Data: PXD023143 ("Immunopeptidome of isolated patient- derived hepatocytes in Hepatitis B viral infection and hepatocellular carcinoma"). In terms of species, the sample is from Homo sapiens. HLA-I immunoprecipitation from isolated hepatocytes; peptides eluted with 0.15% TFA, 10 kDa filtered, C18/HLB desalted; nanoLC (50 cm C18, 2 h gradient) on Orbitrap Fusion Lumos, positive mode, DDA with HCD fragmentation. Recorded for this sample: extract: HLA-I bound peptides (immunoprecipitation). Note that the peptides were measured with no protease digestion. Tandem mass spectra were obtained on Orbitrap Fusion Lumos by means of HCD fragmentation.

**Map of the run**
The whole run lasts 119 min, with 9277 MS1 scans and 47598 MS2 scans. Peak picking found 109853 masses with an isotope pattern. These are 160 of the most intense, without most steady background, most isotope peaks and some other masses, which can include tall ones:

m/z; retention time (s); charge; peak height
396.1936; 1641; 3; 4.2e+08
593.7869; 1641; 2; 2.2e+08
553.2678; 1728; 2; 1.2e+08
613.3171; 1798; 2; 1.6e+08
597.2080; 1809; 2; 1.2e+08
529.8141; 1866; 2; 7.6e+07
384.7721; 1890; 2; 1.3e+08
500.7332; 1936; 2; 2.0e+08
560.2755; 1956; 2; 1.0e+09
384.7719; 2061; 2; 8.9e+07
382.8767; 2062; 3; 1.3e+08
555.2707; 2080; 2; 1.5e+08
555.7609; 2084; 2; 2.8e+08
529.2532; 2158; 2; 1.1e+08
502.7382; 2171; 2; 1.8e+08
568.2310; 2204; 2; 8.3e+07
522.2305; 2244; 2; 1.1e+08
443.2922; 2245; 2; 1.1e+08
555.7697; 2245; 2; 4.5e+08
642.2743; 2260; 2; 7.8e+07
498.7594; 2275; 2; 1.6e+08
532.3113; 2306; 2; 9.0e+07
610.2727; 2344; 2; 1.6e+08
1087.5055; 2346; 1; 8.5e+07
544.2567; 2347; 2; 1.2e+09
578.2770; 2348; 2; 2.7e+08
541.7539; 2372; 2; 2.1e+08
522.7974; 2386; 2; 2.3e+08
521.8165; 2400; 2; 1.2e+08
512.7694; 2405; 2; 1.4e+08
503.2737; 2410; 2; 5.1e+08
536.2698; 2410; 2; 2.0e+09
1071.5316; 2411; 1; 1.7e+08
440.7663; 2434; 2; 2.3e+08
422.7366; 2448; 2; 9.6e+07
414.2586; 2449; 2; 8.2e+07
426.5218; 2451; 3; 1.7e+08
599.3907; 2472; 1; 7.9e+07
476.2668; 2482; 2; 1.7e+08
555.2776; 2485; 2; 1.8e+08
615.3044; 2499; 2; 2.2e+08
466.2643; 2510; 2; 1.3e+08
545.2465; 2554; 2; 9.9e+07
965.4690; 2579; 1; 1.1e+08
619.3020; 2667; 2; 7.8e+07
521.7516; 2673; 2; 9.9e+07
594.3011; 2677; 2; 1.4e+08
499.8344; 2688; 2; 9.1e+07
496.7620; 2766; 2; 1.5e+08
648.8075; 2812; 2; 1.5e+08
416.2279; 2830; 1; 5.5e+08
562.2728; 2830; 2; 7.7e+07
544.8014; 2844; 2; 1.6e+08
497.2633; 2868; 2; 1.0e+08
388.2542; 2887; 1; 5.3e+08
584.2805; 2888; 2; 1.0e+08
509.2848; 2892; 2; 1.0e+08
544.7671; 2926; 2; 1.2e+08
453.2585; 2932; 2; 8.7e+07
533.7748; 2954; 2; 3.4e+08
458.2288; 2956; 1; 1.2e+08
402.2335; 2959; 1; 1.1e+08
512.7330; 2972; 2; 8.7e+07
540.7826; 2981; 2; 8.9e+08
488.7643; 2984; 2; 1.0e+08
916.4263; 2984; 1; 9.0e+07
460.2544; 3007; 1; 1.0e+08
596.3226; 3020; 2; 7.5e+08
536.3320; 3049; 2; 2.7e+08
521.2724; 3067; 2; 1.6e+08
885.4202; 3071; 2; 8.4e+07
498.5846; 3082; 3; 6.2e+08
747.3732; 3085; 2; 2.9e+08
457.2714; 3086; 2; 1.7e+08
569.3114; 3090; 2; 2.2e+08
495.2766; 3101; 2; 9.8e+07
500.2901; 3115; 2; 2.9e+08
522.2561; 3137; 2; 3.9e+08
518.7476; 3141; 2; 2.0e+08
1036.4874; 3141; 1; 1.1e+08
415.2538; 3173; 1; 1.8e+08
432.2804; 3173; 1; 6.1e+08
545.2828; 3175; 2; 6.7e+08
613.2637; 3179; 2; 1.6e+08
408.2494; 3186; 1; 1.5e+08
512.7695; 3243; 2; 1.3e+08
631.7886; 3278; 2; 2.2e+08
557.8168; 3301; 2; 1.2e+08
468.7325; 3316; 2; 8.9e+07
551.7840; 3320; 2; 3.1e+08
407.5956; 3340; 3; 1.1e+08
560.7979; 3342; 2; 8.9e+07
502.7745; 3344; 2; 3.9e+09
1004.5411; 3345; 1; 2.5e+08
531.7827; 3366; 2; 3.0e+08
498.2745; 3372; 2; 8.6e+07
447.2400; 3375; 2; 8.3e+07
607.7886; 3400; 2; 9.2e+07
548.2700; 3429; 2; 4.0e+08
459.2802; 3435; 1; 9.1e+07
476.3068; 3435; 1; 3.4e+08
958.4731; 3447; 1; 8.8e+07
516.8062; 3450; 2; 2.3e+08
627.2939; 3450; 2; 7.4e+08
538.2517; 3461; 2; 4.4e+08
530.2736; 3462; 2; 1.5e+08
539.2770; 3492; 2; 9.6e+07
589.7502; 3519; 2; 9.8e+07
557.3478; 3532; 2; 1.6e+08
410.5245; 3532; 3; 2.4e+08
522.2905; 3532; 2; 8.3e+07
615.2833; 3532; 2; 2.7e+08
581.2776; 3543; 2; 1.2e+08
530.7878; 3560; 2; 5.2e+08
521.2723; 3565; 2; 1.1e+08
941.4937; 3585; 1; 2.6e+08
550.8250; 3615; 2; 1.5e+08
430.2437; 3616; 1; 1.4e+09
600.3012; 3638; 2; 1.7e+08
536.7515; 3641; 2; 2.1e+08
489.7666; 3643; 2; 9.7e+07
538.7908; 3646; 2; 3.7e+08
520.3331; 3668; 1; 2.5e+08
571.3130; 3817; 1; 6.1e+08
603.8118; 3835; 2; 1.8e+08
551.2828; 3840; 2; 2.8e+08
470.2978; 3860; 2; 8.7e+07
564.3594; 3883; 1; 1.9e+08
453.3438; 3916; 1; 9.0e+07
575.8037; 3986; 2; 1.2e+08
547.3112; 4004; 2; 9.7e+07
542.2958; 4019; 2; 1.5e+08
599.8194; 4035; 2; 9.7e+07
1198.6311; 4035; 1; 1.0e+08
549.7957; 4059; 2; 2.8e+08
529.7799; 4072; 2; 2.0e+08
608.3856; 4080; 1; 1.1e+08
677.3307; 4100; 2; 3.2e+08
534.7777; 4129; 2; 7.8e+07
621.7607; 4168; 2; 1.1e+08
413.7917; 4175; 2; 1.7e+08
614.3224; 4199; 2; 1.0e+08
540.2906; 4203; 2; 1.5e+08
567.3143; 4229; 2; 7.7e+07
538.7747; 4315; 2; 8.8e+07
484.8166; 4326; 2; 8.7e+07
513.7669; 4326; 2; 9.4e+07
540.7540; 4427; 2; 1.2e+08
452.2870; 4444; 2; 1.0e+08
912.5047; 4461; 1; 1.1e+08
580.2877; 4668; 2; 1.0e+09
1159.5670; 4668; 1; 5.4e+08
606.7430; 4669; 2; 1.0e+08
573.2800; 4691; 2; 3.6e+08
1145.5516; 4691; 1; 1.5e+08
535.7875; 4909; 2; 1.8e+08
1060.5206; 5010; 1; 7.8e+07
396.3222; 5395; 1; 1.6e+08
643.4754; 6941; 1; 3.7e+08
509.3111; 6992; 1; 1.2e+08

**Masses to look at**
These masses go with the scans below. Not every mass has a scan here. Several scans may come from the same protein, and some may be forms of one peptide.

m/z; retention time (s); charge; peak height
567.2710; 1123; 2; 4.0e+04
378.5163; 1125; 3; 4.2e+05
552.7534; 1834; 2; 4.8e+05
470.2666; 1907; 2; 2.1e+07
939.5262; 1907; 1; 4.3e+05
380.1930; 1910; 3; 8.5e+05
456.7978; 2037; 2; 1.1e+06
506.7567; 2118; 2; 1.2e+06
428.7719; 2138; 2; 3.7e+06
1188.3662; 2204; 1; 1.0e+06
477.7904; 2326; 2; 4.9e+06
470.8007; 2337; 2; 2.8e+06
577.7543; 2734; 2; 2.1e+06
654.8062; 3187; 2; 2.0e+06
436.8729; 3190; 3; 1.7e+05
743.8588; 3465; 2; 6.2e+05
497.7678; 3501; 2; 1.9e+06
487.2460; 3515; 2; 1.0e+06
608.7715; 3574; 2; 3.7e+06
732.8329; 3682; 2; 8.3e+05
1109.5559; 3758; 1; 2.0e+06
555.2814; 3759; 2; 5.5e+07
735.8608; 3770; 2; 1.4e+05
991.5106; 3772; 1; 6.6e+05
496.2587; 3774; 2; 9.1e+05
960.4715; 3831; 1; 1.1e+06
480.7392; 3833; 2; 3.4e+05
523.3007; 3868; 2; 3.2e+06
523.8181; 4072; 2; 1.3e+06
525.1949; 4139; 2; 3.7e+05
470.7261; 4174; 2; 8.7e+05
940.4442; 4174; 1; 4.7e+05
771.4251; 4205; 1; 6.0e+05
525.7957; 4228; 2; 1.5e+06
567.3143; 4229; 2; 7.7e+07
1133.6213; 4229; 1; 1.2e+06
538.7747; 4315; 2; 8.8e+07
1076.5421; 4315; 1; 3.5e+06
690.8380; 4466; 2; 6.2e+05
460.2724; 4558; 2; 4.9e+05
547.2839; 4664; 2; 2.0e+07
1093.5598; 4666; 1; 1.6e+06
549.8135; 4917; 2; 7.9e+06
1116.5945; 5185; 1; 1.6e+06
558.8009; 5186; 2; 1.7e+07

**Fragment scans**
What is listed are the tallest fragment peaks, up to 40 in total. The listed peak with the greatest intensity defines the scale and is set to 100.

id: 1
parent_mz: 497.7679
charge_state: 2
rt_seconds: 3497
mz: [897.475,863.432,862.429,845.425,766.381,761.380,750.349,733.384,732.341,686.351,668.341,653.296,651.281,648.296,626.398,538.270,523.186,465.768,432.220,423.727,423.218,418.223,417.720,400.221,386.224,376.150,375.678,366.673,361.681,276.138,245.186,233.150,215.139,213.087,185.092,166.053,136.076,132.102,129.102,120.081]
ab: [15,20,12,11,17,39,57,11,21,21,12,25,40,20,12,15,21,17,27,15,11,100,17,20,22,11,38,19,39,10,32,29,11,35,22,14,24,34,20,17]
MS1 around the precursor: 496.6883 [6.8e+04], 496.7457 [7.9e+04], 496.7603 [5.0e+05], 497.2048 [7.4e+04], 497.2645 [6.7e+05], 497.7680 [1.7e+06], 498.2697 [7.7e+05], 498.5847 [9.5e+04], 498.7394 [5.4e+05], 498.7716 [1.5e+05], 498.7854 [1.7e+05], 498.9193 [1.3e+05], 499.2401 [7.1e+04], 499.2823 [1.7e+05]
Best candidate: PDYM[Oxidation]KVIL
Certainty: confident, 99%
Ion assignments: {"y_1": 132.102, "Y immonium": 136.076, "a_2": 185.092, "b_2": 213.087, "y_2": 245.186, "int M[Oxidation]K": 276.138, "b_6-H2O++": 366.673, "b_6++": 375.678, "b_3": 376.150, "b_7-H2O++": 423.218, "b_7++": 432.220, "precursor-CH4SO++": 465.768, "b_4": 523.186, "int YM[Oxidation]KV": 538.270, "b_5": 651.281, "b_6-CH4SO": 686.351, "b_6-H2O": 732.341, "b_6": 750.349, "b_7-H2O": 845.425, "b_7": 863.432, "y_7": 897.475}

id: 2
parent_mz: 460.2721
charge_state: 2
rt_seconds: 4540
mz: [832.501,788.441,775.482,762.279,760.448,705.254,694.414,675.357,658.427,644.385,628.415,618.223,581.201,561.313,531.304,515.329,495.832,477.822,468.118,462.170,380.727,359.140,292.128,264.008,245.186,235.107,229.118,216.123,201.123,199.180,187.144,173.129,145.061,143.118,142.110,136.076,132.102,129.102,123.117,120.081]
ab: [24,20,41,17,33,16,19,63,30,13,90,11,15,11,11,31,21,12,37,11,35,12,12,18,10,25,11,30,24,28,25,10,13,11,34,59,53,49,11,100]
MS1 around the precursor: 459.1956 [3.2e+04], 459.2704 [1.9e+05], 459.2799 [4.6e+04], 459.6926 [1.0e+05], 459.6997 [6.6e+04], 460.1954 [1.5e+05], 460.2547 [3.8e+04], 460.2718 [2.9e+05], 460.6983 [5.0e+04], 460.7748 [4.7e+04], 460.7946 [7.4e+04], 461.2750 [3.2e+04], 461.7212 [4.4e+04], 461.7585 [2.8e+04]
Best candidate: SGFLRNLL
Certainty: confident, 99%
Ion assignments: {"F immonium": 120.081, "y_1": 132.102, "b_2": 145.061, "y_2": 245.186, "b_3": 292.128, "y_4": 515.329, "int FLRN": 531.304, "b_5": 561.313, "y_5": 628.415, "b_6": 675.357, "a_7": 760.448, "y_6": 775.482, "b_7": 788.441, "y_7": 832.501}

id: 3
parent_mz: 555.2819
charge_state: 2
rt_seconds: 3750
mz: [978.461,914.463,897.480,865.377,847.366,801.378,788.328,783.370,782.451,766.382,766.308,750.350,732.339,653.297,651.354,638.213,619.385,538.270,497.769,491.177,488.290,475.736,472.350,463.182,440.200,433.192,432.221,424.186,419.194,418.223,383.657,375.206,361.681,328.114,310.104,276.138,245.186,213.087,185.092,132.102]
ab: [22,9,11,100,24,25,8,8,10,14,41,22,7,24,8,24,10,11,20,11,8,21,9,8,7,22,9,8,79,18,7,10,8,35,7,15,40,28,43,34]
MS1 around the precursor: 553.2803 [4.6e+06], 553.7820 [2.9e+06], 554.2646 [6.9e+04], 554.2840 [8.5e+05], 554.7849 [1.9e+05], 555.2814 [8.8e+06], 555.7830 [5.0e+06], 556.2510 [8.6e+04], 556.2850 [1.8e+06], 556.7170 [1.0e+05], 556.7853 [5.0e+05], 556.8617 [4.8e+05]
Compared with scan 1, this peptide measures about 115.03 Da heavier. Shared peaks include scan 1's y_1, y_2 and y_7. Moved by the same mass: scan 1's b_2 to 328.114 (b_3 here), b_3 to 491.177 (b_4 here), b_4 to 638.213 (b_5 here), b_5 to 766.308 (b_6 here), b_6 to 865.377 (b_7 here).
Best candidate: DPDYM[Oxidation]KVIL
Certainty: confident, 99%
Ion assignments: {"y_1": 132.102, "a_2": 185.092, "b_2": 213.087, "y_2": 245.186, "int M[Oxidation]K": 276.138, "b_3-H2O": 310.104, "b_3": 328.114, "int M[Oxidation]KV": 375.206, "b_6++": 383.657, "b_7-H2O++": 424.186, "b_7++": 433.192, "a_4": 463.182, "y_4": 472.350, "int M[Oxidation]KVI": 488.290, "b_4": 491.177, "y_8++": 497.769, "int YM[Oxidation]KV": 538.270, "y_5": 619.385, "b_5": 638.213, "int PDYM[Oxidation]KV": 750.350, "b_6": 766.308, "y_6": 782.451, "b_7-CH4SO": 801.378, "b_7-H2O": 847.366, "b_7": 865.377, "y_7": 897.480, "b_8-CH4SO": 914.463, "b_8": 978.461}

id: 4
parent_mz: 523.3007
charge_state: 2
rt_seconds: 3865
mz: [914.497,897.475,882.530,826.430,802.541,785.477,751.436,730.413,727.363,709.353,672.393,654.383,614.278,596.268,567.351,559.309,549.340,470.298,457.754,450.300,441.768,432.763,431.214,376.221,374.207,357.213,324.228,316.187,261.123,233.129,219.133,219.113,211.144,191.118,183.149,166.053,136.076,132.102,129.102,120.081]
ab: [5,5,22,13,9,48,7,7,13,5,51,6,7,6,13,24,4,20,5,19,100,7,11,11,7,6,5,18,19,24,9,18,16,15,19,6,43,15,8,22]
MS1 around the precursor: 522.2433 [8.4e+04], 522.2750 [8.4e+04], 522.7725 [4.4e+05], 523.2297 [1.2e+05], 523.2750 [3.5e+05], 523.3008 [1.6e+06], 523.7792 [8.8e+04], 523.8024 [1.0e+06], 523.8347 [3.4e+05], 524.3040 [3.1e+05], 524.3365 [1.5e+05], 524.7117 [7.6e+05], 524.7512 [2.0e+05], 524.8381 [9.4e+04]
Best candidate: YPLLKDPSL
Certainty: confident, 99%
Ion assignments: {"y_1": 132.102, "Y immonium": 136.076, "int PL-CO": 183.149, "int PL": 211.144, "y_2": 219.133, "a_2": 233.129, "b_2": 261.123, "y_3": 316.187, "int PLL": 324.228, "int LKD": 357.213, "b_3": 374.207, "y_4": 431.214, "y_8-H2O++": 432.763, "y_8++": 441.768, "b_8++": 457.754, "int LLKD": 470.298, "y_5": 559.309, "int PLLKD": 567.351, "y_6-H2O": 654.383, "y_6": 672.393, "b_6": 730.413, "y_7": 785.477, "y_8": 882.530, "b_8-NH3": 897.475, "b_8": 914.497}

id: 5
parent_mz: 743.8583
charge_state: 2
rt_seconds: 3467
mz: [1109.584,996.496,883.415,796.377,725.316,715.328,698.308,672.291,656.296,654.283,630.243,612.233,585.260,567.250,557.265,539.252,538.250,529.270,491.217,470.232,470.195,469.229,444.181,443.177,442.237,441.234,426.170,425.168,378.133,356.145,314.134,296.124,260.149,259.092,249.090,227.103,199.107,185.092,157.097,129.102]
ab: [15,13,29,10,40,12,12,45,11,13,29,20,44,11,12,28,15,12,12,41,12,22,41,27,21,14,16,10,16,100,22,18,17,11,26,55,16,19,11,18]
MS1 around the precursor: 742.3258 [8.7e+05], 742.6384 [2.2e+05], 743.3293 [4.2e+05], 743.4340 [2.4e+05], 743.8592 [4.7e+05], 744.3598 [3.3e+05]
Best candidate: M[Oxidation]TELLSSGLKNDY
Certainty: confident, 99%
Ion assignments: {"b_2-CH4SO": 185.092, "b_2": 249.090, "b_3-CH4SO": 314.134, "b_3": 378.133, "b_4": 491.217, "y_7": 796.377, "y_8": 883.415, "y_9": 996.496, "y_10": 1109.584}

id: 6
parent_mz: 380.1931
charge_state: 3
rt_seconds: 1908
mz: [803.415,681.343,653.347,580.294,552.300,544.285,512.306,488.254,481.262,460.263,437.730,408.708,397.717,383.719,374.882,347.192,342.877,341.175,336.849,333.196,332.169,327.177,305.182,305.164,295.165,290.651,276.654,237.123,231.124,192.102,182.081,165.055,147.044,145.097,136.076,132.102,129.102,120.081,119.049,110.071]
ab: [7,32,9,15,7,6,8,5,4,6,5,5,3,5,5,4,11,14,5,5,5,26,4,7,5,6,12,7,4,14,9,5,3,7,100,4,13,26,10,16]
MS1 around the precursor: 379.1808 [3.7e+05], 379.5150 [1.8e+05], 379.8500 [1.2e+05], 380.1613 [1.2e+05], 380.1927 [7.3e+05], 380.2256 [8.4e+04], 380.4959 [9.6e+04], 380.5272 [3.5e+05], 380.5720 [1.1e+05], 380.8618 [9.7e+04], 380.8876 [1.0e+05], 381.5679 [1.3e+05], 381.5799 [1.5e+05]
Best candidate: YTASRQHLY
Certainty: confident, 99%
Ion assignments: {"H immonium": 110.071, "Y immonium": 136.076, "y_1": 182.081, "a_2": 237.123, "y_2": 295.165, "y_7++": 437.730, "y_8++": 488.254, "y_6": 803.415}

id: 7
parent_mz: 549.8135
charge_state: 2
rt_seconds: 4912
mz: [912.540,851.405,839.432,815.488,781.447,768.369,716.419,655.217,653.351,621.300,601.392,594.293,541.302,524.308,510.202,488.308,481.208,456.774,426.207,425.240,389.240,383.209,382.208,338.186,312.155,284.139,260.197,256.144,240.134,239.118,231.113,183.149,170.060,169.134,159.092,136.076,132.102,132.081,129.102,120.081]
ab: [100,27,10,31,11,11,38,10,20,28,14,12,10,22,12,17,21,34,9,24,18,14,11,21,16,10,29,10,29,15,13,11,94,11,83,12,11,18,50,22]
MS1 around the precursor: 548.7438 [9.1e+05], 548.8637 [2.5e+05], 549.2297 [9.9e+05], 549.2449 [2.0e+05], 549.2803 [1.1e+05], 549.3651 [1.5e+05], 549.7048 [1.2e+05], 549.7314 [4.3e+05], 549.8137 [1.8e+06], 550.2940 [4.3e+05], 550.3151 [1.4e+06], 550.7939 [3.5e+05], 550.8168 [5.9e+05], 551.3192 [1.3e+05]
Best candidate: WPVDLVEKL
Certainty: confident, 99%
Ion assignments: {"y_1": 132.102, "W immonium": 159.092, "a_2": 256.144, "y_2": 260.197, "b_2": 284.139, "int PVD": 312.155, "b_3": 383.209, "y_3": 389.240, "int PVDL": 425.240, "y_8++": 456.774, "y_4": 488.308, "int PVDLV": 524.308, "precursor-NH3++": 541.302, "y_5": 601.392, "int PVDLVE": 653.351, "y_6": 716.419, "y_7": 815.488, "b_7": 839.432, "y_8": 912.540}

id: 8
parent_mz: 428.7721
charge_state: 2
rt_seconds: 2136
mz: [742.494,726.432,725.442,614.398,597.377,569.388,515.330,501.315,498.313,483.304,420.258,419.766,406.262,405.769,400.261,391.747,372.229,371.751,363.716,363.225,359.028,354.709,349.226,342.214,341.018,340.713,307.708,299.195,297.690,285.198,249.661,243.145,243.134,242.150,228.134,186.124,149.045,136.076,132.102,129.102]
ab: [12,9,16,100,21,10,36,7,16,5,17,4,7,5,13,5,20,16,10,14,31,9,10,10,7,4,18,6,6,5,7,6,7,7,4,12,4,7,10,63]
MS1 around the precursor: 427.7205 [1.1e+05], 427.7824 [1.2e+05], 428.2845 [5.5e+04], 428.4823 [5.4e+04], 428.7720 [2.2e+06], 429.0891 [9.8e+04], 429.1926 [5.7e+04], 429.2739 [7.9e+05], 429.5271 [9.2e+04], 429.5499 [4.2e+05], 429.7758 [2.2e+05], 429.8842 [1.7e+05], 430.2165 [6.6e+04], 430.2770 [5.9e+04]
Best candidate: GGKVRVQL
Certainty: confident, 99%
Ion assignments: {"y_1": 132.102, "int GK": 186.124, "int VQ": 228.134, "y_2-H2O": 242.150, "y_2-NH3": 243.134, "b_3": 243.145, "b_5++": 249.661, "b_6++": 299.195, "b_4": 342.214, "b_7-NH3++": 354.709, "b_7++": 363.225, "y_6++": 371.751, "y_7-NH3++": 391.747, "y_7++": 400.261, "precursor-H2O++": 419.766, "precursor-NH3++": 420.258, "int VRVQ": 483.304, "b_5": 498.313, "y_4": 515.330, "a_6": 569.388, "b_6": 597.377, "y_5": 614.398, "b_7": 725.442, "y_6": 742.494}

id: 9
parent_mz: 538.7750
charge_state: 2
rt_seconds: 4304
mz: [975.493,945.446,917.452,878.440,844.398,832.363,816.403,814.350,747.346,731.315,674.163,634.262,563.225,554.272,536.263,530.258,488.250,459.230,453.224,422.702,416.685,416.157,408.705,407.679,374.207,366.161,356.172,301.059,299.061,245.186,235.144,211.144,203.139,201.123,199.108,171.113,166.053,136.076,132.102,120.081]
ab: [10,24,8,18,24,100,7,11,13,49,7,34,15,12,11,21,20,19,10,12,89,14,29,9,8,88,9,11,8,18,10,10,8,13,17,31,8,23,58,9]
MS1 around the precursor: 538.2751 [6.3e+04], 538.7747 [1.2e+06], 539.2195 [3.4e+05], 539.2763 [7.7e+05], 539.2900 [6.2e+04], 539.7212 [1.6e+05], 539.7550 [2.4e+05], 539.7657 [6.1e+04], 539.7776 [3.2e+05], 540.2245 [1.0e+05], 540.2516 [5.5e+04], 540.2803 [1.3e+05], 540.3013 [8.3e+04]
Best candidate: TPAFHYDIL
Certainty: confident, 99%
Ion assignments: {"F immonium": 120.081, "y_1": 132.102, "Y immonium": 136.076, "a_2": 171.113, "b_2": 199.108, "y_2": 245.186, "int AFH": 356.172, "b_7-H2O++": 407.679, "int HYD": 416.157, "b_7++": 416.685, "int PAFH": 453.224, "y_8++": 488.250, "precursor-NH3++": 530.258, "b_5-H2O": 536.263, "b_5": 554.272, "int FHYD": 563.225, "int PAFHYD": 731.315, "b_7-H2O": 814.350, "b_7": 832.363, "y_7": 878.440, "a_8": 917.452, "b_8": 945.446, "y_8": 975.493}

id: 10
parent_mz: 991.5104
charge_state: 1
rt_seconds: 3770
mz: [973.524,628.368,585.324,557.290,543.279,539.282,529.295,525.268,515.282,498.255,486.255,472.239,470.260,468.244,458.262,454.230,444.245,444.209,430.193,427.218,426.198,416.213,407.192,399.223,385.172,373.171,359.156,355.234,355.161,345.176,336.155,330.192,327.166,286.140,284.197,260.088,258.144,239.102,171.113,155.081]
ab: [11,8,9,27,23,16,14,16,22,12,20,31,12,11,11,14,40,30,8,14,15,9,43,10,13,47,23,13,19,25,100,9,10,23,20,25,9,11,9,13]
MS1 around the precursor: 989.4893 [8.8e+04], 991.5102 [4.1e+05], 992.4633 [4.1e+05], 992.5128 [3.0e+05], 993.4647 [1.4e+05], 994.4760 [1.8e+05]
Best candidate: VSDGIIAPGY
Certainty: confident, 98%
Ion assignments: {"y_2": 239.102, "int SDG": 260.088, "int GII": 284.197, "int DGI": 286.140, "y_3": 336.155, "int GIIA": 355.234, "b_4": 359.156, "int SDGI": 373.171, "int DGII": 399.223, "y_4": 407.192, "a_5": 444.245, "b_5-H2O": 454.230, "b_5": 472.239, "b_6": 585.324}

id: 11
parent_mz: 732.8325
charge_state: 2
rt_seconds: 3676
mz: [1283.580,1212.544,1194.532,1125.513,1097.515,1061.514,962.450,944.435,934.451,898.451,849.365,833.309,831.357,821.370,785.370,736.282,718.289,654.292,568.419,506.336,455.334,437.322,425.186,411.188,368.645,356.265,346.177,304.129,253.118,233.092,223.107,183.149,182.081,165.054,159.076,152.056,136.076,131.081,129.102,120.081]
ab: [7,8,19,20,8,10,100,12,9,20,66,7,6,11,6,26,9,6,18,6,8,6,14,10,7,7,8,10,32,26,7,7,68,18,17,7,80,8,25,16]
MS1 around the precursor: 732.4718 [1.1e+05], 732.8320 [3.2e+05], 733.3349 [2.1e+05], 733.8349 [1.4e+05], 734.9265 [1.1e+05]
Best candidate: KSDEM[Oxidation]ELLYSAY
Certainty: confident, 99%
Ion assignments: {"int SA-CO": 131.081, "Y immonium": 136.076, "int SA": 159.076, "y_1": 182.081, "y_2": 253.118, "b_6++": 368.645, "b_7++": 425.186, "b_6": 736.282, "b_7-CH4SO": 785.370, "a_7": 821.370, "b_7-H2O": 831.357, "b_7": 849.365, "b_8-CH4SO": 898.451, "a_8": 934.451, "b_8-H2O": 944.435, "b_8": 962.450, "b_9-CH4SO": 1061.514, "a_9": 1097.515, "b_9": 1125.513, "b_10-H2O": 1194.532, "b_10": 1212.544, "b_11": 1283.580}

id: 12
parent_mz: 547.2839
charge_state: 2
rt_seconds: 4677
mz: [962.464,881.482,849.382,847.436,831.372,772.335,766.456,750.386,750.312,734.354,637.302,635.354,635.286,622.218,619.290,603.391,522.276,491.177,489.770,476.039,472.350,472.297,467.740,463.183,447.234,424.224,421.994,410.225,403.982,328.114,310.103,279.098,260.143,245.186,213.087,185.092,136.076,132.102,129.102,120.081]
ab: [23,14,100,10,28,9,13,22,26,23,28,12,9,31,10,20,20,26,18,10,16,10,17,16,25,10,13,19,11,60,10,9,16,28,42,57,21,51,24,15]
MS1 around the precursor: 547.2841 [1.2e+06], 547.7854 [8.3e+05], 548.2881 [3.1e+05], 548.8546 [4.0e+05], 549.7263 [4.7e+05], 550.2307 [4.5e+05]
Against scan 3, this peptide measures about 16.00 Da lighter. Recurring here: scan 3's b_2, b_3, b_4, y_1, y_2 and y_4. Moved by the same mass: that scan's b_5 to 622.218, b_6 to 750.312, b_7 to 849.382, b_8 to 962.464, y_5 to 603.391.
Best candidate: DPDYMKVIL
Certainty: confident, 99%
Ion assignments: {"y_1": 132.102, "Y immonium": 136.076, "a_2": 185.092, "b_2": 213.087, "y_2": 245.186, "int MK": 260.143, "int DY": 279.098, "b_3-H2O": 310.103, "b_3": 328.114, "a_4": 463.183, "int MKVI": 472.297, "y_4": 472.350, "y_8++": 489.770, "b_4": 491.177, "int YMKV": 522.276, "y_5": 603.391, "b_5": 622.218, "int PDYMK": 635.286, "int PDYMKV": 734.354, "b_6": 750.312, "y_6": 766.456, "b_7-H2O": 831.372, "b_7": 849.382, "y_7": 881.482, "b_8": 962.464}

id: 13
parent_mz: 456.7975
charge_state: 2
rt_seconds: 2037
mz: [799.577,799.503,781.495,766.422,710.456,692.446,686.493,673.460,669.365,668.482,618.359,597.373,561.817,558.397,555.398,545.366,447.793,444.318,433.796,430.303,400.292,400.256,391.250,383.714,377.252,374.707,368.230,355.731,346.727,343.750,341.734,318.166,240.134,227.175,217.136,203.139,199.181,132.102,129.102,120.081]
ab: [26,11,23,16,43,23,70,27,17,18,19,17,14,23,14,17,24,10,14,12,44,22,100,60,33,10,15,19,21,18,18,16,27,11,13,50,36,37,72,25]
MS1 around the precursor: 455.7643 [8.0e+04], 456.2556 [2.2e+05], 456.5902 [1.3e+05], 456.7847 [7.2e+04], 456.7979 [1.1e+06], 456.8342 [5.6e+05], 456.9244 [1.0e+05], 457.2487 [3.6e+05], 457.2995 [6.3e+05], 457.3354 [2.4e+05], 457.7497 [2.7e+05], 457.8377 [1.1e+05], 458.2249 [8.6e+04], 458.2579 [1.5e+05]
Best candidate: [Gln->pyro-Glu]-QKKTKIAL
Certainty: confident, 99%
Ion assignments: {"y_1": 132.102, "y_2": 203.139, "b_2": 240.134, "b_6-H2O++": 346.727, "b_6++": 355.731, "b_3": 368.230, "b_7++": 391.250, "y_4": 444.318, "precursor-H2O++": 447.793, "y_5": 545.366, "b_5": 597.373, "y_6": 673.460, "b_6-H2O": 692.446, "b_6": 710.456, "b_7": 781.495}

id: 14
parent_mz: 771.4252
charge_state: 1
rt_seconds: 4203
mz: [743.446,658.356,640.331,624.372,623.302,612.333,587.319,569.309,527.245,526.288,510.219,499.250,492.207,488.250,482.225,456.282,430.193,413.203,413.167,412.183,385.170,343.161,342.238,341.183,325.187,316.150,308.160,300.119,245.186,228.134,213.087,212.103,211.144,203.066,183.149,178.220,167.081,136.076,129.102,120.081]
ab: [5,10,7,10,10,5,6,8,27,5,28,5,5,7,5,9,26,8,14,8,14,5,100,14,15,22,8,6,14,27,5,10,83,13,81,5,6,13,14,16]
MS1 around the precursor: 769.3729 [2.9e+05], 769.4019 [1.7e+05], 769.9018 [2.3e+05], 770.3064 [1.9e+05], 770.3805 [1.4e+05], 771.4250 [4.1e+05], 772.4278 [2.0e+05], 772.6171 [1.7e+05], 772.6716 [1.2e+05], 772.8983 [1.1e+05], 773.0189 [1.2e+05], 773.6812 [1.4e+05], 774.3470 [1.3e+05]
Best candidate: SDLNPIL
Certainty: probable, 90%
Ion assignments: {"int PI-CO": 183.149, "b_2": 203.066, "int PI": 211.144, "int NP": 212.103, "int LN": 228.134, "y_2": 245.186, "b_3": 316.150, "int LNP": 325.187, "y_3": 342.238, "int DLN": 343.161, "b_4-H2O": 412.183, "b_4-NH3": 413.167, "b_4": 430.193, "y_4": 456.282, "a_5": 499.250, "b_5-NH3": 510.219, "b_5": 527.245, "a_6": 612.333, "b_6-NH3": 623.302, "b_6": 640.331}

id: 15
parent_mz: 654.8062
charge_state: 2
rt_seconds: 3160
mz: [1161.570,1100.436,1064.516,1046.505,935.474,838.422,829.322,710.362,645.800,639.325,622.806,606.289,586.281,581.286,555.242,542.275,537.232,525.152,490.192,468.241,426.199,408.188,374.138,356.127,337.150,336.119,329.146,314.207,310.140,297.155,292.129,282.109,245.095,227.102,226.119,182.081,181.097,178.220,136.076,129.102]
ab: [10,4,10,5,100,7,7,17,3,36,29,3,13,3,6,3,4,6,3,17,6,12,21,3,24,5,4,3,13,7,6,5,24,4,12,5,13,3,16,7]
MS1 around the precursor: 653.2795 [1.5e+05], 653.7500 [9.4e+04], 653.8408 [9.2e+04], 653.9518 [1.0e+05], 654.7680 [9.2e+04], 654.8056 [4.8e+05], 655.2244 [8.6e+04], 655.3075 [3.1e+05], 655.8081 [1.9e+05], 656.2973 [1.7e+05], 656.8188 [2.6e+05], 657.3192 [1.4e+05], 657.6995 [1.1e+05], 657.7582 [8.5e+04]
Best candidate: M[Oxidation]PEPQAPGRYF
Certainty: confident, 99%
Ion assignments: {"Y immonium": 136.076, "b_2-CH4SO": 181.097, "int PQ": 226.119, "int PE": 227.102, "b_2": 245.095, "int PQA": 297.155, "b_3-CH4SO": 310.140, "b_3-H2O": 356.127, "b_3": 374.138, "int EPQA": 426.199, "y_8++": 468.241, "y_4": 542.275, "y_10++": 581.286, "b_6-CH4SO": 606.289, "precursor-CH4SO++": 622.806, "y_5": 639.325, "precursor-H2O++": 645.800, "y_6": 710.362, "y_7": 838.422, "y_8": 935.474, "y_9-H2O": 1046.505, "y_9": 1064.516, "y_10": 1161.570}

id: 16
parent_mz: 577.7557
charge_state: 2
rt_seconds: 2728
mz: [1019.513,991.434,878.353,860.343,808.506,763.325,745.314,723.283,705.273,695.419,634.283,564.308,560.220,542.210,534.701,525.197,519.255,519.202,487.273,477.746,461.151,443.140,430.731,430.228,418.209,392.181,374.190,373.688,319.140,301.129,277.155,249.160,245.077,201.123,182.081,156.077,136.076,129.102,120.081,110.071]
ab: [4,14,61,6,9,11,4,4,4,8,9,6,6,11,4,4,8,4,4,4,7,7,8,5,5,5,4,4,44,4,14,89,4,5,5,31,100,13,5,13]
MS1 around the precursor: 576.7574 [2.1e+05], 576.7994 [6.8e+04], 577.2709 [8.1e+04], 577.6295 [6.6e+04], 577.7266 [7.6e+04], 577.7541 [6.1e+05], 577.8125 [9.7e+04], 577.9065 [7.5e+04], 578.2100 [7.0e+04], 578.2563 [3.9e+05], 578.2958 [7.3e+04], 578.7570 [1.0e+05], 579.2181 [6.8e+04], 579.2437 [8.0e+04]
Best candidate: YLDEDTVYH
Certainty: confident, 99%
Ion assignments: {"H immonium": 110.071, "Y immonium": 136.076, "y_1": 156.077, "int TV": 201.123, "int DE": 245.077, "a_2": 249.160, "b_2": 277.155, "y_2-H2O": 301.129, "y_2": 319.140, "b_3": 392.181, "y_3": 418.209, "int DEDT": 461.151, "y_4": 519.255, "y_5": 634.283, "y_6-H2O": 745.314, "y_6": 763.325, "y_7-H2O": 860.343, "y_7": 878.353, "y_8": 991.434}

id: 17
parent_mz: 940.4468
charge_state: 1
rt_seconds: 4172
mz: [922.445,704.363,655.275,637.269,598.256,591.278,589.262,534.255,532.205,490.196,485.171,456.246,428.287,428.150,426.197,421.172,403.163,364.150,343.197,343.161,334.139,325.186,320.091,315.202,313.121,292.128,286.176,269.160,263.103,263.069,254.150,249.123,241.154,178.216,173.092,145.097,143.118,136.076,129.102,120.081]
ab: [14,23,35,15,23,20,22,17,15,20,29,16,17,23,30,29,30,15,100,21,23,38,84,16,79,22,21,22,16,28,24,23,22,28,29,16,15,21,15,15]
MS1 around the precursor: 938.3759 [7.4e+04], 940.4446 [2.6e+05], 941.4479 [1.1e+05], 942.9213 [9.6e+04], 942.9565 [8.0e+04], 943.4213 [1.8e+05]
Best candidate: TAIGIGDM[Oxidation]F
Certainty: confident, 99%
Ion assignments: {"F immonium": 120.081, "a_2": 145.097, "b_2": 173.092, "y_2-CH4SO": 249.123, "int DM[Oxidation]": 263.069, "b_3": 286.176, "y_2": 313.121, "a_4": 315.202, "int GDM[Oxidation]": 320.091, "b_4-H2O": 325.186, "int GIGD": 343.161, "b_4": 343.197, "y_3-CH4SO": 364.150, "y_4-CH4SO": 421.172, "y_3": 428.150, "y_4": 485.171, "y_5-CH4SO": 534.255, "y_6-CH4SO": 591.278, "y_5": 598.256, "y_6-H2O": 637.269, "y_6": 655.275, "y_7-CH4SO": 704.363}

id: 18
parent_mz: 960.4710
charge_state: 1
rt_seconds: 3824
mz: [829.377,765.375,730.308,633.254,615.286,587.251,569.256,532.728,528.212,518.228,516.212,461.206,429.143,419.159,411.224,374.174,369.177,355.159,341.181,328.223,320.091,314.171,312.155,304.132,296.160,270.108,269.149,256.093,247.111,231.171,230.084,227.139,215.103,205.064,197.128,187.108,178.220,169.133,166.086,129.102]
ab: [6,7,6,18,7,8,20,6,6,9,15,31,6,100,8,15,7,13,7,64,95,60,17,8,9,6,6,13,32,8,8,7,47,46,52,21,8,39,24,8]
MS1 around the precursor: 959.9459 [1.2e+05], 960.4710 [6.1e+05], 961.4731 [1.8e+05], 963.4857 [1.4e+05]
Best candidate: DVVM[Oxidation]GDPVL
Certainty: confident, 99%
Ion assignments: {"a_2": 187.108, "b_2": 215.103, "y_2": 231.171, "int GDP": 270.108, "int VM[Oxidation]G": 304.132, "int DPV": 312.155, "b_3": 314.171, "int M[Oxidation]GD": 320.091, "y_3": 328.223, "int GDPV": 369.177, "int VM[Oxidation]GD": 419.159, "b_4": 461.206, "b_5": 518.228, "b_6-CH4SO": 569.256, "b_6": 633.254, "b_7": 730.308, "b_8-CH4SO": 765.375, "b_8": 829.377}

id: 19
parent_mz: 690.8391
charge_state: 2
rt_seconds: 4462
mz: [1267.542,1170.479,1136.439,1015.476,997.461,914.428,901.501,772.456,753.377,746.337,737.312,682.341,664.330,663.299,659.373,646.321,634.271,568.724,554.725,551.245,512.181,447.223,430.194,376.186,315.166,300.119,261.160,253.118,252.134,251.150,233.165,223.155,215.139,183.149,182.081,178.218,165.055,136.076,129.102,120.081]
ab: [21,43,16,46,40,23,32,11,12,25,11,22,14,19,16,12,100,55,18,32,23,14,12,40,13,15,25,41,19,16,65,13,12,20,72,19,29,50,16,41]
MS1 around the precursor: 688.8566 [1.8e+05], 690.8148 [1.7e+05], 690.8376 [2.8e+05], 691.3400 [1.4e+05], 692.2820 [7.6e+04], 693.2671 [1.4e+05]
Best candidate: FIDAPDSPATLAY
Certainty: confident, 99%
Ion assignments: {"F immonium": 120.081, "Y immonium": 136.076, "y_1": 182.081, "int TL": 215.139, "a_2": 233.165, "y_2": 253.118, "b_2": 261.160, "int PDS": 300.119, "b_3": 376.186, "b_4": 447.223, "b_7": 746.337, "b_9": 914.428, "b_10-H2O": 997.461, "b_10": 1015.476}

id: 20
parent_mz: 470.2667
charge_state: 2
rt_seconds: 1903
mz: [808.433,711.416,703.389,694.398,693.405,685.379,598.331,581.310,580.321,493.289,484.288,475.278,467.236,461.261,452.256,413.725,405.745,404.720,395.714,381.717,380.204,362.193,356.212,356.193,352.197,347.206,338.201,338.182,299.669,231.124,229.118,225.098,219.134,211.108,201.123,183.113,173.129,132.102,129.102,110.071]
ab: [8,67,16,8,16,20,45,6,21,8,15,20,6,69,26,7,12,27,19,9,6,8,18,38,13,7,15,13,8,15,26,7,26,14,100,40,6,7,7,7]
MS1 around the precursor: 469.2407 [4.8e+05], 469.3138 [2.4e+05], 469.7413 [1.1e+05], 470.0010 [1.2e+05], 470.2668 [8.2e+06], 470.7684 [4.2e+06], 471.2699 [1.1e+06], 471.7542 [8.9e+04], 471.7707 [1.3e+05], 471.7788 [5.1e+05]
Best candidate: EVLNKHSL
Certainty: confident, 99%
Ion assignments: {"H immonium": 110.071, "y_1": 132.102, "a_2": 201.123, "b_2-H2O": 211.108, "y_2": 219.134, "int HS": 225.098, "b_2": 229.118, "y_5++": 299.669, "y_3-H2O": 338.182, "y_6-H2O++": 347.206, "b_6-H2O++": 352.197, "y_3": 356.193, "y_6++": 356.212, "int NKH": 380.204, "b_7-H2O++": 395.714, "b_7++": 404.720, "y_7++": 405.745, "precursor-H2O++": 461.261, "int NKHS": 467.236, "y_4": 484.288, "int LNKH": 493.289, "y_5-H2O": 580.321, "y_5-NH3": 581.310, "y_5": 598.331, "y_6-H2O": 693.405, "b_6-H2O": 703.389, "y_6": 711.416, "b_7": 808.433}

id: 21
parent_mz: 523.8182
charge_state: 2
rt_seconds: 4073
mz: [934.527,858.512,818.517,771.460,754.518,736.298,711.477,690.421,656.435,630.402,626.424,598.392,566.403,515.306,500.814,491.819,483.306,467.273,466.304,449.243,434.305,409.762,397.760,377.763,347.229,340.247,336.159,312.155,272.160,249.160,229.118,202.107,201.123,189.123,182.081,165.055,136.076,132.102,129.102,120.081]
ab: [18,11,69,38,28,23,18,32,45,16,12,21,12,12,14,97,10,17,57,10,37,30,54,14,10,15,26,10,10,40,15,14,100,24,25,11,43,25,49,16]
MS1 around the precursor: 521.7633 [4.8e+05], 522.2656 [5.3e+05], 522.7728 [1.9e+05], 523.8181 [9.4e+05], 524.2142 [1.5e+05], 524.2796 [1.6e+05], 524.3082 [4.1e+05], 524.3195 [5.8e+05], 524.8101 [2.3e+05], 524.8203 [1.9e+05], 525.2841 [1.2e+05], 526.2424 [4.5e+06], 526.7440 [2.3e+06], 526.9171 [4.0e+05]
Best candidate: DIKKIIM[Oxidation]GL
Certainty: probable, 90%
Close rivals: DLKIKIM[Oxidation]LG (unlikely, 5%)
Ion assignments for the leading candidate: {"y_1": 132.102, "y_2": 189.123, "a_2": 201.123, "b_2": 229.118, "y_3-CH4SO": 272.160, "y_3": 336.159, "y_7-CH4SO++": 377.763, "y_7++": 409.762, "y_8-CH4SO++": 434.305, "y_4": 449.243, "y_8++": 466.304, "precursor-CH4SO++": 491.819, "precursor-NH3++": 515.306, "b_5": 598.392, "y_6-CH4SO": 626.424, "y_6": 690.421, "b_6": 711.477, "y_7-CH4SO": 754.518, "y_7": 818.517, "b_7": 858.512}

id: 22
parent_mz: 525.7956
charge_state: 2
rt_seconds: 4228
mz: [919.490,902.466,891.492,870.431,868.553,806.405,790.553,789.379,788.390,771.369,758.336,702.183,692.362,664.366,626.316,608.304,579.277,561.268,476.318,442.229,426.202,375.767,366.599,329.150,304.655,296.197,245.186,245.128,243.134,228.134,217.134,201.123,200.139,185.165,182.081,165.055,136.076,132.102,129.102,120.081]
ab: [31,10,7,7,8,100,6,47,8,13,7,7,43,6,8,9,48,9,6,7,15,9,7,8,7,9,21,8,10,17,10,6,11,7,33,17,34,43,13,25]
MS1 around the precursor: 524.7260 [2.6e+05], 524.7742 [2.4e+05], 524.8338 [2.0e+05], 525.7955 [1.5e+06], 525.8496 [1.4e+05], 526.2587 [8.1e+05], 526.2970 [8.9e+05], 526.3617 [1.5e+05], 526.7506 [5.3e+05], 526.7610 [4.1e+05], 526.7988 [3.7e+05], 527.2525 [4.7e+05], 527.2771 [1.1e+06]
Best candidate: KYDTALNLL
Certainty: confident, 99%
Ion assignments: {"y_1": 132.102, "Y immonium": 136.076, "int LN-CO": 200.139, "int LN": 228.134, "y_2": 245.186, "b_5-H2O": 561.268, "b_5": 579.277, "a_6": 664.366, "b_6": 692.362, "b_7-H2O": 788.390, "b_7-NH3": 789.379, "b_7": 806.405, "a_8": 891.492, "b_8-NH3": 902.466, "b_8": 919.490}

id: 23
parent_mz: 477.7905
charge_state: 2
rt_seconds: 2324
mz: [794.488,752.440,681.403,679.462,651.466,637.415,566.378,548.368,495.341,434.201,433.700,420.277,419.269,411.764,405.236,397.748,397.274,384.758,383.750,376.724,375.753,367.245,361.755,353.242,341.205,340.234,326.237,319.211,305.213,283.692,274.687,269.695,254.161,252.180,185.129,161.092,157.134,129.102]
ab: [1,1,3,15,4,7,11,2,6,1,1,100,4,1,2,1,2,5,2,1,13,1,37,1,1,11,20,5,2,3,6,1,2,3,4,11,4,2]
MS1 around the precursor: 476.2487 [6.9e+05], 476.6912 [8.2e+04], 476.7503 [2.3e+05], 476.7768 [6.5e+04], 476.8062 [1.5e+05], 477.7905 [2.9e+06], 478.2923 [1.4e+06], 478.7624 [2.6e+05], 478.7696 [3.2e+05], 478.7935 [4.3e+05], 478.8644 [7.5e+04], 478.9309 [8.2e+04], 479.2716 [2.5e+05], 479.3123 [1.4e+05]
Best candidate: RPIKAAIGE
Certainty: likely, 80%
Close rivals: another sequence or form (unlikely, 20%)
Ion assignments: {"b_2": 254.161, "b_5-H2O++": 274.687, "b_5++": 283.692, "b_6++": 319.211, "b_3": 367.245, "b_7++": 375.753, "b_4": 495.341, "b_5-H2O": 548.368, "b_5": 566.378, "b_6": 637.415}

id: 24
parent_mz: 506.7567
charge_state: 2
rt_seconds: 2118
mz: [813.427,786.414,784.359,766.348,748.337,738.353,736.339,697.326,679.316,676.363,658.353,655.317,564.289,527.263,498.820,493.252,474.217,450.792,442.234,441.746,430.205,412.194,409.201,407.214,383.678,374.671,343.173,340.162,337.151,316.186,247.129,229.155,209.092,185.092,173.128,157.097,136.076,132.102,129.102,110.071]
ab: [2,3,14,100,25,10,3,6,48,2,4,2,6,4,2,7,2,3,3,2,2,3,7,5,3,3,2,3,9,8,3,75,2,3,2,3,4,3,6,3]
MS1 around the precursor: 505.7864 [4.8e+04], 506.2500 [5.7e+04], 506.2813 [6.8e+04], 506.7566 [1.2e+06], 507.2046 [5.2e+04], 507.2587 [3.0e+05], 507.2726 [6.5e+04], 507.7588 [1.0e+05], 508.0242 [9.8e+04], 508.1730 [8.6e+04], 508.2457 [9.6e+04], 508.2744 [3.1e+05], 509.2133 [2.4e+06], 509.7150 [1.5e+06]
Best candidate: EPQRADSPL
Certainty: confident, 99%
Ion assignments: {"y_1": 132.102, "int SP-CO": 157.097, "int SP": 185.092, "b_2-H2O": 209.092, "y_2": 229.155, "b_4-H2O++": 247.129, "y_3": 316.186, "b_3-H2O": 337.151, "b_6-H2O++": 340.162, "int RAD": 343.173, "b_7-H2O++": 383.678, "int RADS": 430.205, "y_8++": 442.234, "b_4-H2O": 493.252, "b_5-H2O": 564.289, "int PQRADS": 655.317, "y_6": 658.353, "b_6-H2O": 679.316, "b_6": 697.326, "b_7-H2O": 766.348, "b_7": 784.359, "y_7": 786.414}

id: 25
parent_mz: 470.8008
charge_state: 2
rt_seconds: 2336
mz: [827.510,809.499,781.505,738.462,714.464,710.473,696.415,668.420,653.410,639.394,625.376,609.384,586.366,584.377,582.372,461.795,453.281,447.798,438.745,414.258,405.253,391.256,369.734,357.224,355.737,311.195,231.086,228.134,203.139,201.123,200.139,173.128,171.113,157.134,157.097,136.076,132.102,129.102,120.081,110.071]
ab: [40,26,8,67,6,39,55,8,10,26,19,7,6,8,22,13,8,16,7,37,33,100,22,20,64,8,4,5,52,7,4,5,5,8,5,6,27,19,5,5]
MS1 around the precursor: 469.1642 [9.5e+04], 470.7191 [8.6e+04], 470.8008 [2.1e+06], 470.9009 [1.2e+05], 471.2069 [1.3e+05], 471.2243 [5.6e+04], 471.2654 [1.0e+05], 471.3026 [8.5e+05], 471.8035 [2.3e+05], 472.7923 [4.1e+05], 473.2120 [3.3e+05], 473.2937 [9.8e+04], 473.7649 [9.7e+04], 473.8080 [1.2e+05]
Best candidate: ISRPKGVAL
Certainty: confident, 99%
Ion assignments: {"int GV-CO": 129.102, "y_1": 132.102, "int GV": 157.097, "int VA": 171.113, "a_2": 173.128, "b_2": 201.123, "y_2": 203.139, "int GVA": 228.134, "b_6-H2O++": 311.195, "b_3": 357.224, "b_7++": 369.734, "b_8++": 405.253, "y_8++": 414.258, "int PKGVA": 453.281, "precursor-H2O++": 461.795, "b_5": 582.372, "y_6": 584.377, "b_6": 639.394, "b_7": 738.462, "a_8": 781.505, "b_8": 809.499, "y_8": 827.510}

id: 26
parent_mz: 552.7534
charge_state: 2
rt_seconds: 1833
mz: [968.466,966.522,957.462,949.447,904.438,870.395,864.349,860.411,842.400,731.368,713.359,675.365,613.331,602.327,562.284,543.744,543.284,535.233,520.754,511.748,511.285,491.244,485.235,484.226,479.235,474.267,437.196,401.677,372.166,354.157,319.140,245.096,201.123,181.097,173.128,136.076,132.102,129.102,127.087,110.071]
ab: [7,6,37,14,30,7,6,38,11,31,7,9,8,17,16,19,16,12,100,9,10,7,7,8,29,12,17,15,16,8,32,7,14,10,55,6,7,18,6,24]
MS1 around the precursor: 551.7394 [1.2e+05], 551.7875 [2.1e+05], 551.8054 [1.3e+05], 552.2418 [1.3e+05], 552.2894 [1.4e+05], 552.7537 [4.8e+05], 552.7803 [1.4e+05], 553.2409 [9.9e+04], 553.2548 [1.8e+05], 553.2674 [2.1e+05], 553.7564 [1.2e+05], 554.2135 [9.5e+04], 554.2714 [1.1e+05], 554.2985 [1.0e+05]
Best candidate: M[Oxidation]PEEQREGL
Certainty: confident, 99%
Ion assignments: {"y_1": 132.102, "b_2-CH4SO": 181.097, "b_2": 245.096, "y_4": 474.267, "y_8++": 479.235, "precursor-CH4SO++": 520.754, "precursor-H2O++": 543.744, "y_5": 602.327, "y_6-H2O": 713.359, "y_6": 731.368, "y_7-H2O": 842.400, "y_7": 860.411, "y_8": 957.462}

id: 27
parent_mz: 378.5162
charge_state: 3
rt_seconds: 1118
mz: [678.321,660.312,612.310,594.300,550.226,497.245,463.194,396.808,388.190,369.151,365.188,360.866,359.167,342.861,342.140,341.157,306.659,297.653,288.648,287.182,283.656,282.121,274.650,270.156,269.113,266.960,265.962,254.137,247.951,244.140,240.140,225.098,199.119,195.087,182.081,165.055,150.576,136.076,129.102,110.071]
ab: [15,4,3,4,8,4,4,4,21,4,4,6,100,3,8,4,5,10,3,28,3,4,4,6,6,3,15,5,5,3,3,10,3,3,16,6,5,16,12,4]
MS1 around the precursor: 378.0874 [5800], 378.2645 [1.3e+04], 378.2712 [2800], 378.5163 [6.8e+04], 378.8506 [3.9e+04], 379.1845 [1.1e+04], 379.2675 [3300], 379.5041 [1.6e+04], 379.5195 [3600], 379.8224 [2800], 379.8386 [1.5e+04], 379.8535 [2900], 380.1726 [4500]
Best candidate: RSDPKSHGSY
Certainty: confident, 99%
Ion assignments: {"H immonium": 110.071, "Y immonium": 136.076, "y_1": 182.081, "int HG": 195.087, "int SH": 225.098, "b_2": 244.140, "y_2": 269.113, "int SHG": 282.121, "b_5-H2O++": 283.656, "b_3-H2O": 341.157, "b_3-NH3": 342.140, "b_3": 359.167, "int SHGS": 369.151, "y_7++": 388.190, "y_4": 463.194, "y_5": 550.226, "int PKSHGS": 594.300, "y_6-H2O": 660.312, "y_6": 678.321}

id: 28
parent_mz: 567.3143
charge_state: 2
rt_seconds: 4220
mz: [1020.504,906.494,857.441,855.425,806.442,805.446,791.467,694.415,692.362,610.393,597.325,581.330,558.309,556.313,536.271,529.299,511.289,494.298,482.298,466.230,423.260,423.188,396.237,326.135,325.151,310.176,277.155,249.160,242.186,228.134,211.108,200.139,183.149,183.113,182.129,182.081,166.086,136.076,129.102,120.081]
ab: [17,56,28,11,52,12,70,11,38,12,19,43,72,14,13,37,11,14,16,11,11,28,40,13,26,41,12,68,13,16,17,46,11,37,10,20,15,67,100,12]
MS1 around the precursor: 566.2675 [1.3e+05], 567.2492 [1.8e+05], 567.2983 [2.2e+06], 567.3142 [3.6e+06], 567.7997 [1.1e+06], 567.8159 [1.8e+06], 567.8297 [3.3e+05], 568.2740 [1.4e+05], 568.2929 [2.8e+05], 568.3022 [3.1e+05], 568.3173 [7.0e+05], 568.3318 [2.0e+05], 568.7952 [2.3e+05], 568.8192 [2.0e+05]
Best candidate: QVDPLSALKY
Certainty: confident, 99%
Ion assignments: {"Y immonium": 136.076, "y_1": 182.081, "a_2": 200.139, "b_2-NH3": 211.108, "b_2": 228.134, "int LK": 242.186, "y_2": 310.176, "b_3-H2O": 325.151, "b_3-NH3": 326.135, "y_7++": 396.237, "b_4-NH3": 423.188, "y_3": 423.260, "int PLSAL": 482.298, "y_4": 494.298, "b_5-NH3": 536.271, "precursor-H2O++": 558.309, "y_5": 581.330, "int PLSALK": 610.393, "y_6": 694.415, "y_7": 791.467, "b_8-H2O": 806.442, "y_8": 906.494}

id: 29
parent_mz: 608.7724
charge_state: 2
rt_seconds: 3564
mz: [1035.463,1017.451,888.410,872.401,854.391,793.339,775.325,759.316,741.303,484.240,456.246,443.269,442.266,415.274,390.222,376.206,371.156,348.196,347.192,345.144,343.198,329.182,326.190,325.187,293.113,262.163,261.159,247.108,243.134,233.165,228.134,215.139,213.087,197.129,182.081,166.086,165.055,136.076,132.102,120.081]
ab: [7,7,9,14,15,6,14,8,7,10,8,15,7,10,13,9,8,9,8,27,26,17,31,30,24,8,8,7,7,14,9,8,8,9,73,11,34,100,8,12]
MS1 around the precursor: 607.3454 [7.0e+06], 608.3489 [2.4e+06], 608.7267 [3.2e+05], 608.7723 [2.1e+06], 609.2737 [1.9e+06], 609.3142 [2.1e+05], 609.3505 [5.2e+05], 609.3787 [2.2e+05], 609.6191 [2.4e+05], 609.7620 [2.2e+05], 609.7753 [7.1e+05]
Best candidate: ATESPDTGLYY
Certainty: probable, 90%
Ion assignments: {"Y immonium": 136.076, "y_1": 182.081, "int PD": 213.087, "y_2": 345.144, "b_4-H2O": 371.156, "int PDTGL": 484.240, "b_8-H2O": 741.303, "b_8": 759.316, "b_9-H2O": 854.391, "b_9": 872.401, "b_10-H2O": 1017.451, "b_10": 1035.463}

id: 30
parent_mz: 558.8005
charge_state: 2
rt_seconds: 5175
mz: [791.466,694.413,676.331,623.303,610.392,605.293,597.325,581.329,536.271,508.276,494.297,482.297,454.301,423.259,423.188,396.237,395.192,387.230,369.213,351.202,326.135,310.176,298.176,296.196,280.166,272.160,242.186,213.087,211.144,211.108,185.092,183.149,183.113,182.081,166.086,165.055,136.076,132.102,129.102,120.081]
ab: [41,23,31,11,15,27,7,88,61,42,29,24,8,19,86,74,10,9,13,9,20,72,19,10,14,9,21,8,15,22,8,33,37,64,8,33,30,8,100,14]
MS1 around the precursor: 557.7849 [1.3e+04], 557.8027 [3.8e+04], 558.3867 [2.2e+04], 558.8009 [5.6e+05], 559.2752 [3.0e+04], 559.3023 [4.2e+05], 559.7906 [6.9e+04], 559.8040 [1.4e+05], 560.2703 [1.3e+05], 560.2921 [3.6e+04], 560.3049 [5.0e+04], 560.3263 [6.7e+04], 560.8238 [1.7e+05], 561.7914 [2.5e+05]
Compared with scan 28, this peptide measures about 17.03 Da lighter. Recurring here: scan 28's y_1, y_2, y_3, y_4, y_5, y_6, y_7 and y_7++. Shifted by that mass: scan 28's b_2 to 211.108.
Best candidate: [Gln->pyro-Glu]-QVDPLSALKY
Certainty: confident, 99%
Ion assignments: {"Y immonium": 136.076, "y_1": 182.081, "a_2": 183.113, "int PL-CO": 183.149, "int DP-CO": 185.092, "b_2": 211.108, "int PL": 211.144, "int DP": 213.087, "int LK": 242.186, "int LSA": 272.160, "int PLS-H2O": 280.166, "int PLS": 298.176, "y_2": 310.176, "b_3": 326.135, "int PLSA": 369.213, "y_7-H2O++": 387.230, "a_4": 395.192, "y_7++": 396.237, "b_4": 423.188, "y_3": 423.259, "int PLSAL": 482.297, "y_4": 494.297, "a_5": 508.276, "b_5": 536.271, "y_5": 581.329, "b_6-H2O": 605.293, "int PLSALK": 610.392, "b_6": 623.303, "b_7-H2O": 676.331, "y_6": 694.413, "y_7": 791.466}

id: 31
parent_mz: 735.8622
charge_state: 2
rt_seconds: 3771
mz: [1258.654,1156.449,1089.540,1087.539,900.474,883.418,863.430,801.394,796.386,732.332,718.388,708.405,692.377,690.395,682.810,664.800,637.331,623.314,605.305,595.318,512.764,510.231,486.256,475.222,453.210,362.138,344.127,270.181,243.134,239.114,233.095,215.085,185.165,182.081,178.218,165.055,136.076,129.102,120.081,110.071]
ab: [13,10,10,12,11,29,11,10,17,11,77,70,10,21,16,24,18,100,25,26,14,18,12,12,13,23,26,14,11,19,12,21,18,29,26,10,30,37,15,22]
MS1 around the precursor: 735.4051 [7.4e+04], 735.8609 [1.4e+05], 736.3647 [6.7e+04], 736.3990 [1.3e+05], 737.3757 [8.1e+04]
Against scan 5, the neutral mass is about 15.99 Da lighter. The peaks in common include that scan's y_7 and y_8. Shifted by that mass: scan 5's b_2 to 233.095, b_3 to 362.138, b_4 to 475.222.
Best candidate: MTELLSSGLKNDY
Certainty: confident, 99%
Ion assignments: {"Y immonium": 136.076, "y_1": 182.081, "b_2-H2O": 215.085, "b_2": 233.095, "b_3-H2O": 344.127, "b_3": 362.138, "b_4": 475.222, "y_7": 796.386, "y_8": 883.418}

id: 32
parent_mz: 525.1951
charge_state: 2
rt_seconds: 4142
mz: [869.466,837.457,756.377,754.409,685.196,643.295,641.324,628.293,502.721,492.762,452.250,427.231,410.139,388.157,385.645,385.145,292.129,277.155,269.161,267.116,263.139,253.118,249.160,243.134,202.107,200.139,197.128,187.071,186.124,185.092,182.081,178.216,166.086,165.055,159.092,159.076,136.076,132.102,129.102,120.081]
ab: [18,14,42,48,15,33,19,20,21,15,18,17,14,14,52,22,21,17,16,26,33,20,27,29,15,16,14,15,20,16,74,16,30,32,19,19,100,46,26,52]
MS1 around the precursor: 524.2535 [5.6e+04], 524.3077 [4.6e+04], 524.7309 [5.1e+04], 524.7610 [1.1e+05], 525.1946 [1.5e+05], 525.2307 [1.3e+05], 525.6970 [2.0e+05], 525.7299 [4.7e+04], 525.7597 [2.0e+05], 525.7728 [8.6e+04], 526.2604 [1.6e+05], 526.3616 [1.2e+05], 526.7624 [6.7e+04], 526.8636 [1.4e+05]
Best candidate: not identified

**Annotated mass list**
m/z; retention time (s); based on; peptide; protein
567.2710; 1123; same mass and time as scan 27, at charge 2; RSDPKSHGSY; CYP4A11 (or a close relative)
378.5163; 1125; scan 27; RSDPKSHGSY; CYP4A11 (or a close relative)
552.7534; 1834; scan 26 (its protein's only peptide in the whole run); M[Oxidation]PEEQREGL; TBC1D20 (rests on one peptide)
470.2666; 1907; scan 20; EVLNKHSL; HNRNPM
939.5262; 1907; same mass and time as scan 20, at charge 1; EVLNKHSL; HNRNPM
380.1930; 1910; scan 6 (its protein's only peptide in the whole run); YTASRQHLY; SUCLG1 (rests on one peptide)
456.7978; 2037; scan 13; [Gln->pyro-Glu]-QKKTKIAL; MKLN1
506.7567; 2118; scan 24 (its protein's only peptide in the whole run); EPQRADSPL; CSF1 (rests on one peptide)
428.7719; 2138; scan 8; GGKVRVQL; CYP4A11 (or a close relative)
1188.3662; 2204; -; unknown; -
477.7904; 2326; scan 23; RPIKAAIGE (uncertain); -
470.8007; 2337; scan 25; ISRPKGVAL; IGHM (or a close relative)
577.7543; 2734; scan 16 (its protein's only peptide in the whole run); YLDEDTVYH; MAT1A (rests on one peptide)
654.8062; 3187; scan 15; M[Oxidation]PEPQAPGRYF; IGHM (or a close relative)
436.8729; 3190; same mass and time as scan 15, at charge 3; M[Oxidation]PEPQAPGRYF; IGHM (or a close relative)
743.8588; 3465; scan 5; M[Oxidation]TELLSSGLKNDY; MKLN1
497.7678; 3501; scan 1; PDYM[Oxidation]KVIL; CYP4A11 (or a close relative)
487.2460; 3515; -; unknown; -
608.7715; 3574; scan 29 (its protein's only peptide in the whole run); ATESPDTGLYY; NUCB1 (rests on one peptide)
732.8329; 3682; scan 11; KSDEM[Oxidation]ELLYSAY; BRD9
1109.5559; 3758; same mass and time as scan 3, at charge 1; DPDYM[Oxidation]KVIL; CYP4A11 (or a close relative)
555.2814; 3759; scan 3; DPDYM[Oxidation]KVIL; CYP4A11 (or a close relative)
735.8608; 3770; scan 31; MTELLSSGLKNDY; MKLN1
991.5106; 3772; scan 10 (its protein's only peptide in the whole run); VSDGIIAPGY; ATIC (rests on one peptide)
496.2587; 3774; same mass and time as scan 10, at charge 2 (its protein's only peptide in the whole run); VSDGIIAPGY; ATIC (rests on one peptide)
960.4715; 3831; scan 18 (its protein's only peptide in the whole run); DVVM[Oxidation]GDPVL; CAMSAP3 (rests on one peptide)
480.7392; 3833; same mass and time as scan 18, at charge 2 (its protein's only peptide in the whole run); DVVM[Oxidation]GDPVL; CAMSAP3 (rests on one peptide)
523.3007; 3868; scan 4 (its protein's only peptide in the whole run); YPLLKDPSL; CHST4 (rests on one peptide)
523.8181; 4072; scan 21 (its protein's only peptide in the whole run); DIKKIIM[Oxidation]GL; NCBP2 (rests on one peptide)
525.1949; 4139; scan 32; unknown; -
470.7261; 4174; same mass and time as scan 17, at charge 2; TAIGIGDM[Oxidation]F; COL6A2
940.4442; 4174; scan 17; TAIGIGDM[Oxidation]F; COL6A2
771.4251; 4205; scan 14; SDLNPIL; -
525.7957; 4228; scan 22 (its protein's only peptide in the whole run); KYDTALNLL; WDR36 (rests on one peptide)
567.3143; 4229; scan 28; QVDPLSALKY; MKLN1
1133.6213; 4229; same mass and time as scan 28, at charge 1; QVDPLSALKY; MKLN1
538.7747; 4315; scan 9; TPAFHYDIL; CYP4A11
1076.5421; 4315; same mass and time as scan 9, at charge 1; TPAFHYDIL; CYP4A11
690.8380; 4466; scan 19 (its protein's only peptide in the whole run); FIDAPDSPATLAY; NUBP1 (rests on one peptide)
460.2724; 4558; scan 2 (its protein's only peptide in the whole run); SGFLRNLL; KDM3A (rests on one peptide)
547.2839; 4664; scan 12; DPDYMKVIL; CYP4A11 (or a close relative)
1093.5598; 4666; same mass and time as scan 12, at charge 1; DPDYMKVIL; CYP4A11 (or a close relative)
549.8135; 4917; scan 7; WPVDLVEKL; PYGL
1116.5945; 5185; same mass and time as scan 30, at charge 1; [Gln->pyro-Glu]-QVDPLSALKY; MKLN1
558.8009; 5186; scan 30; [Gln->pyro-Glu]-QVDPLSALKY; MKLN1

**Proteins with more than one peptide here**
- Scans 1, 3, 8, 9, 12 and 27: 5 peptides of Cytochrome P450 4A11 (CYP4A11, Q02928). These scans cover residues 92-99, 101-109, 111-120 and 147-155 of its 519 residues. 4 of the peptides could also come from a close relative.
- Scans 5, 13, 28, 30 and 31: 3 peptides of Muskelin (MKLN1, Q9UL63). These scans cover residues 98-110, 197-204 and 649-658 of its 735 residues.
- Scans 15 and 25: 2 peptides of Immunoglobulin heavy constant mu (IGHM, P01871). These scans cover residues 318-326 and 383-393 of its 474 residues. Each could also come from a close relative.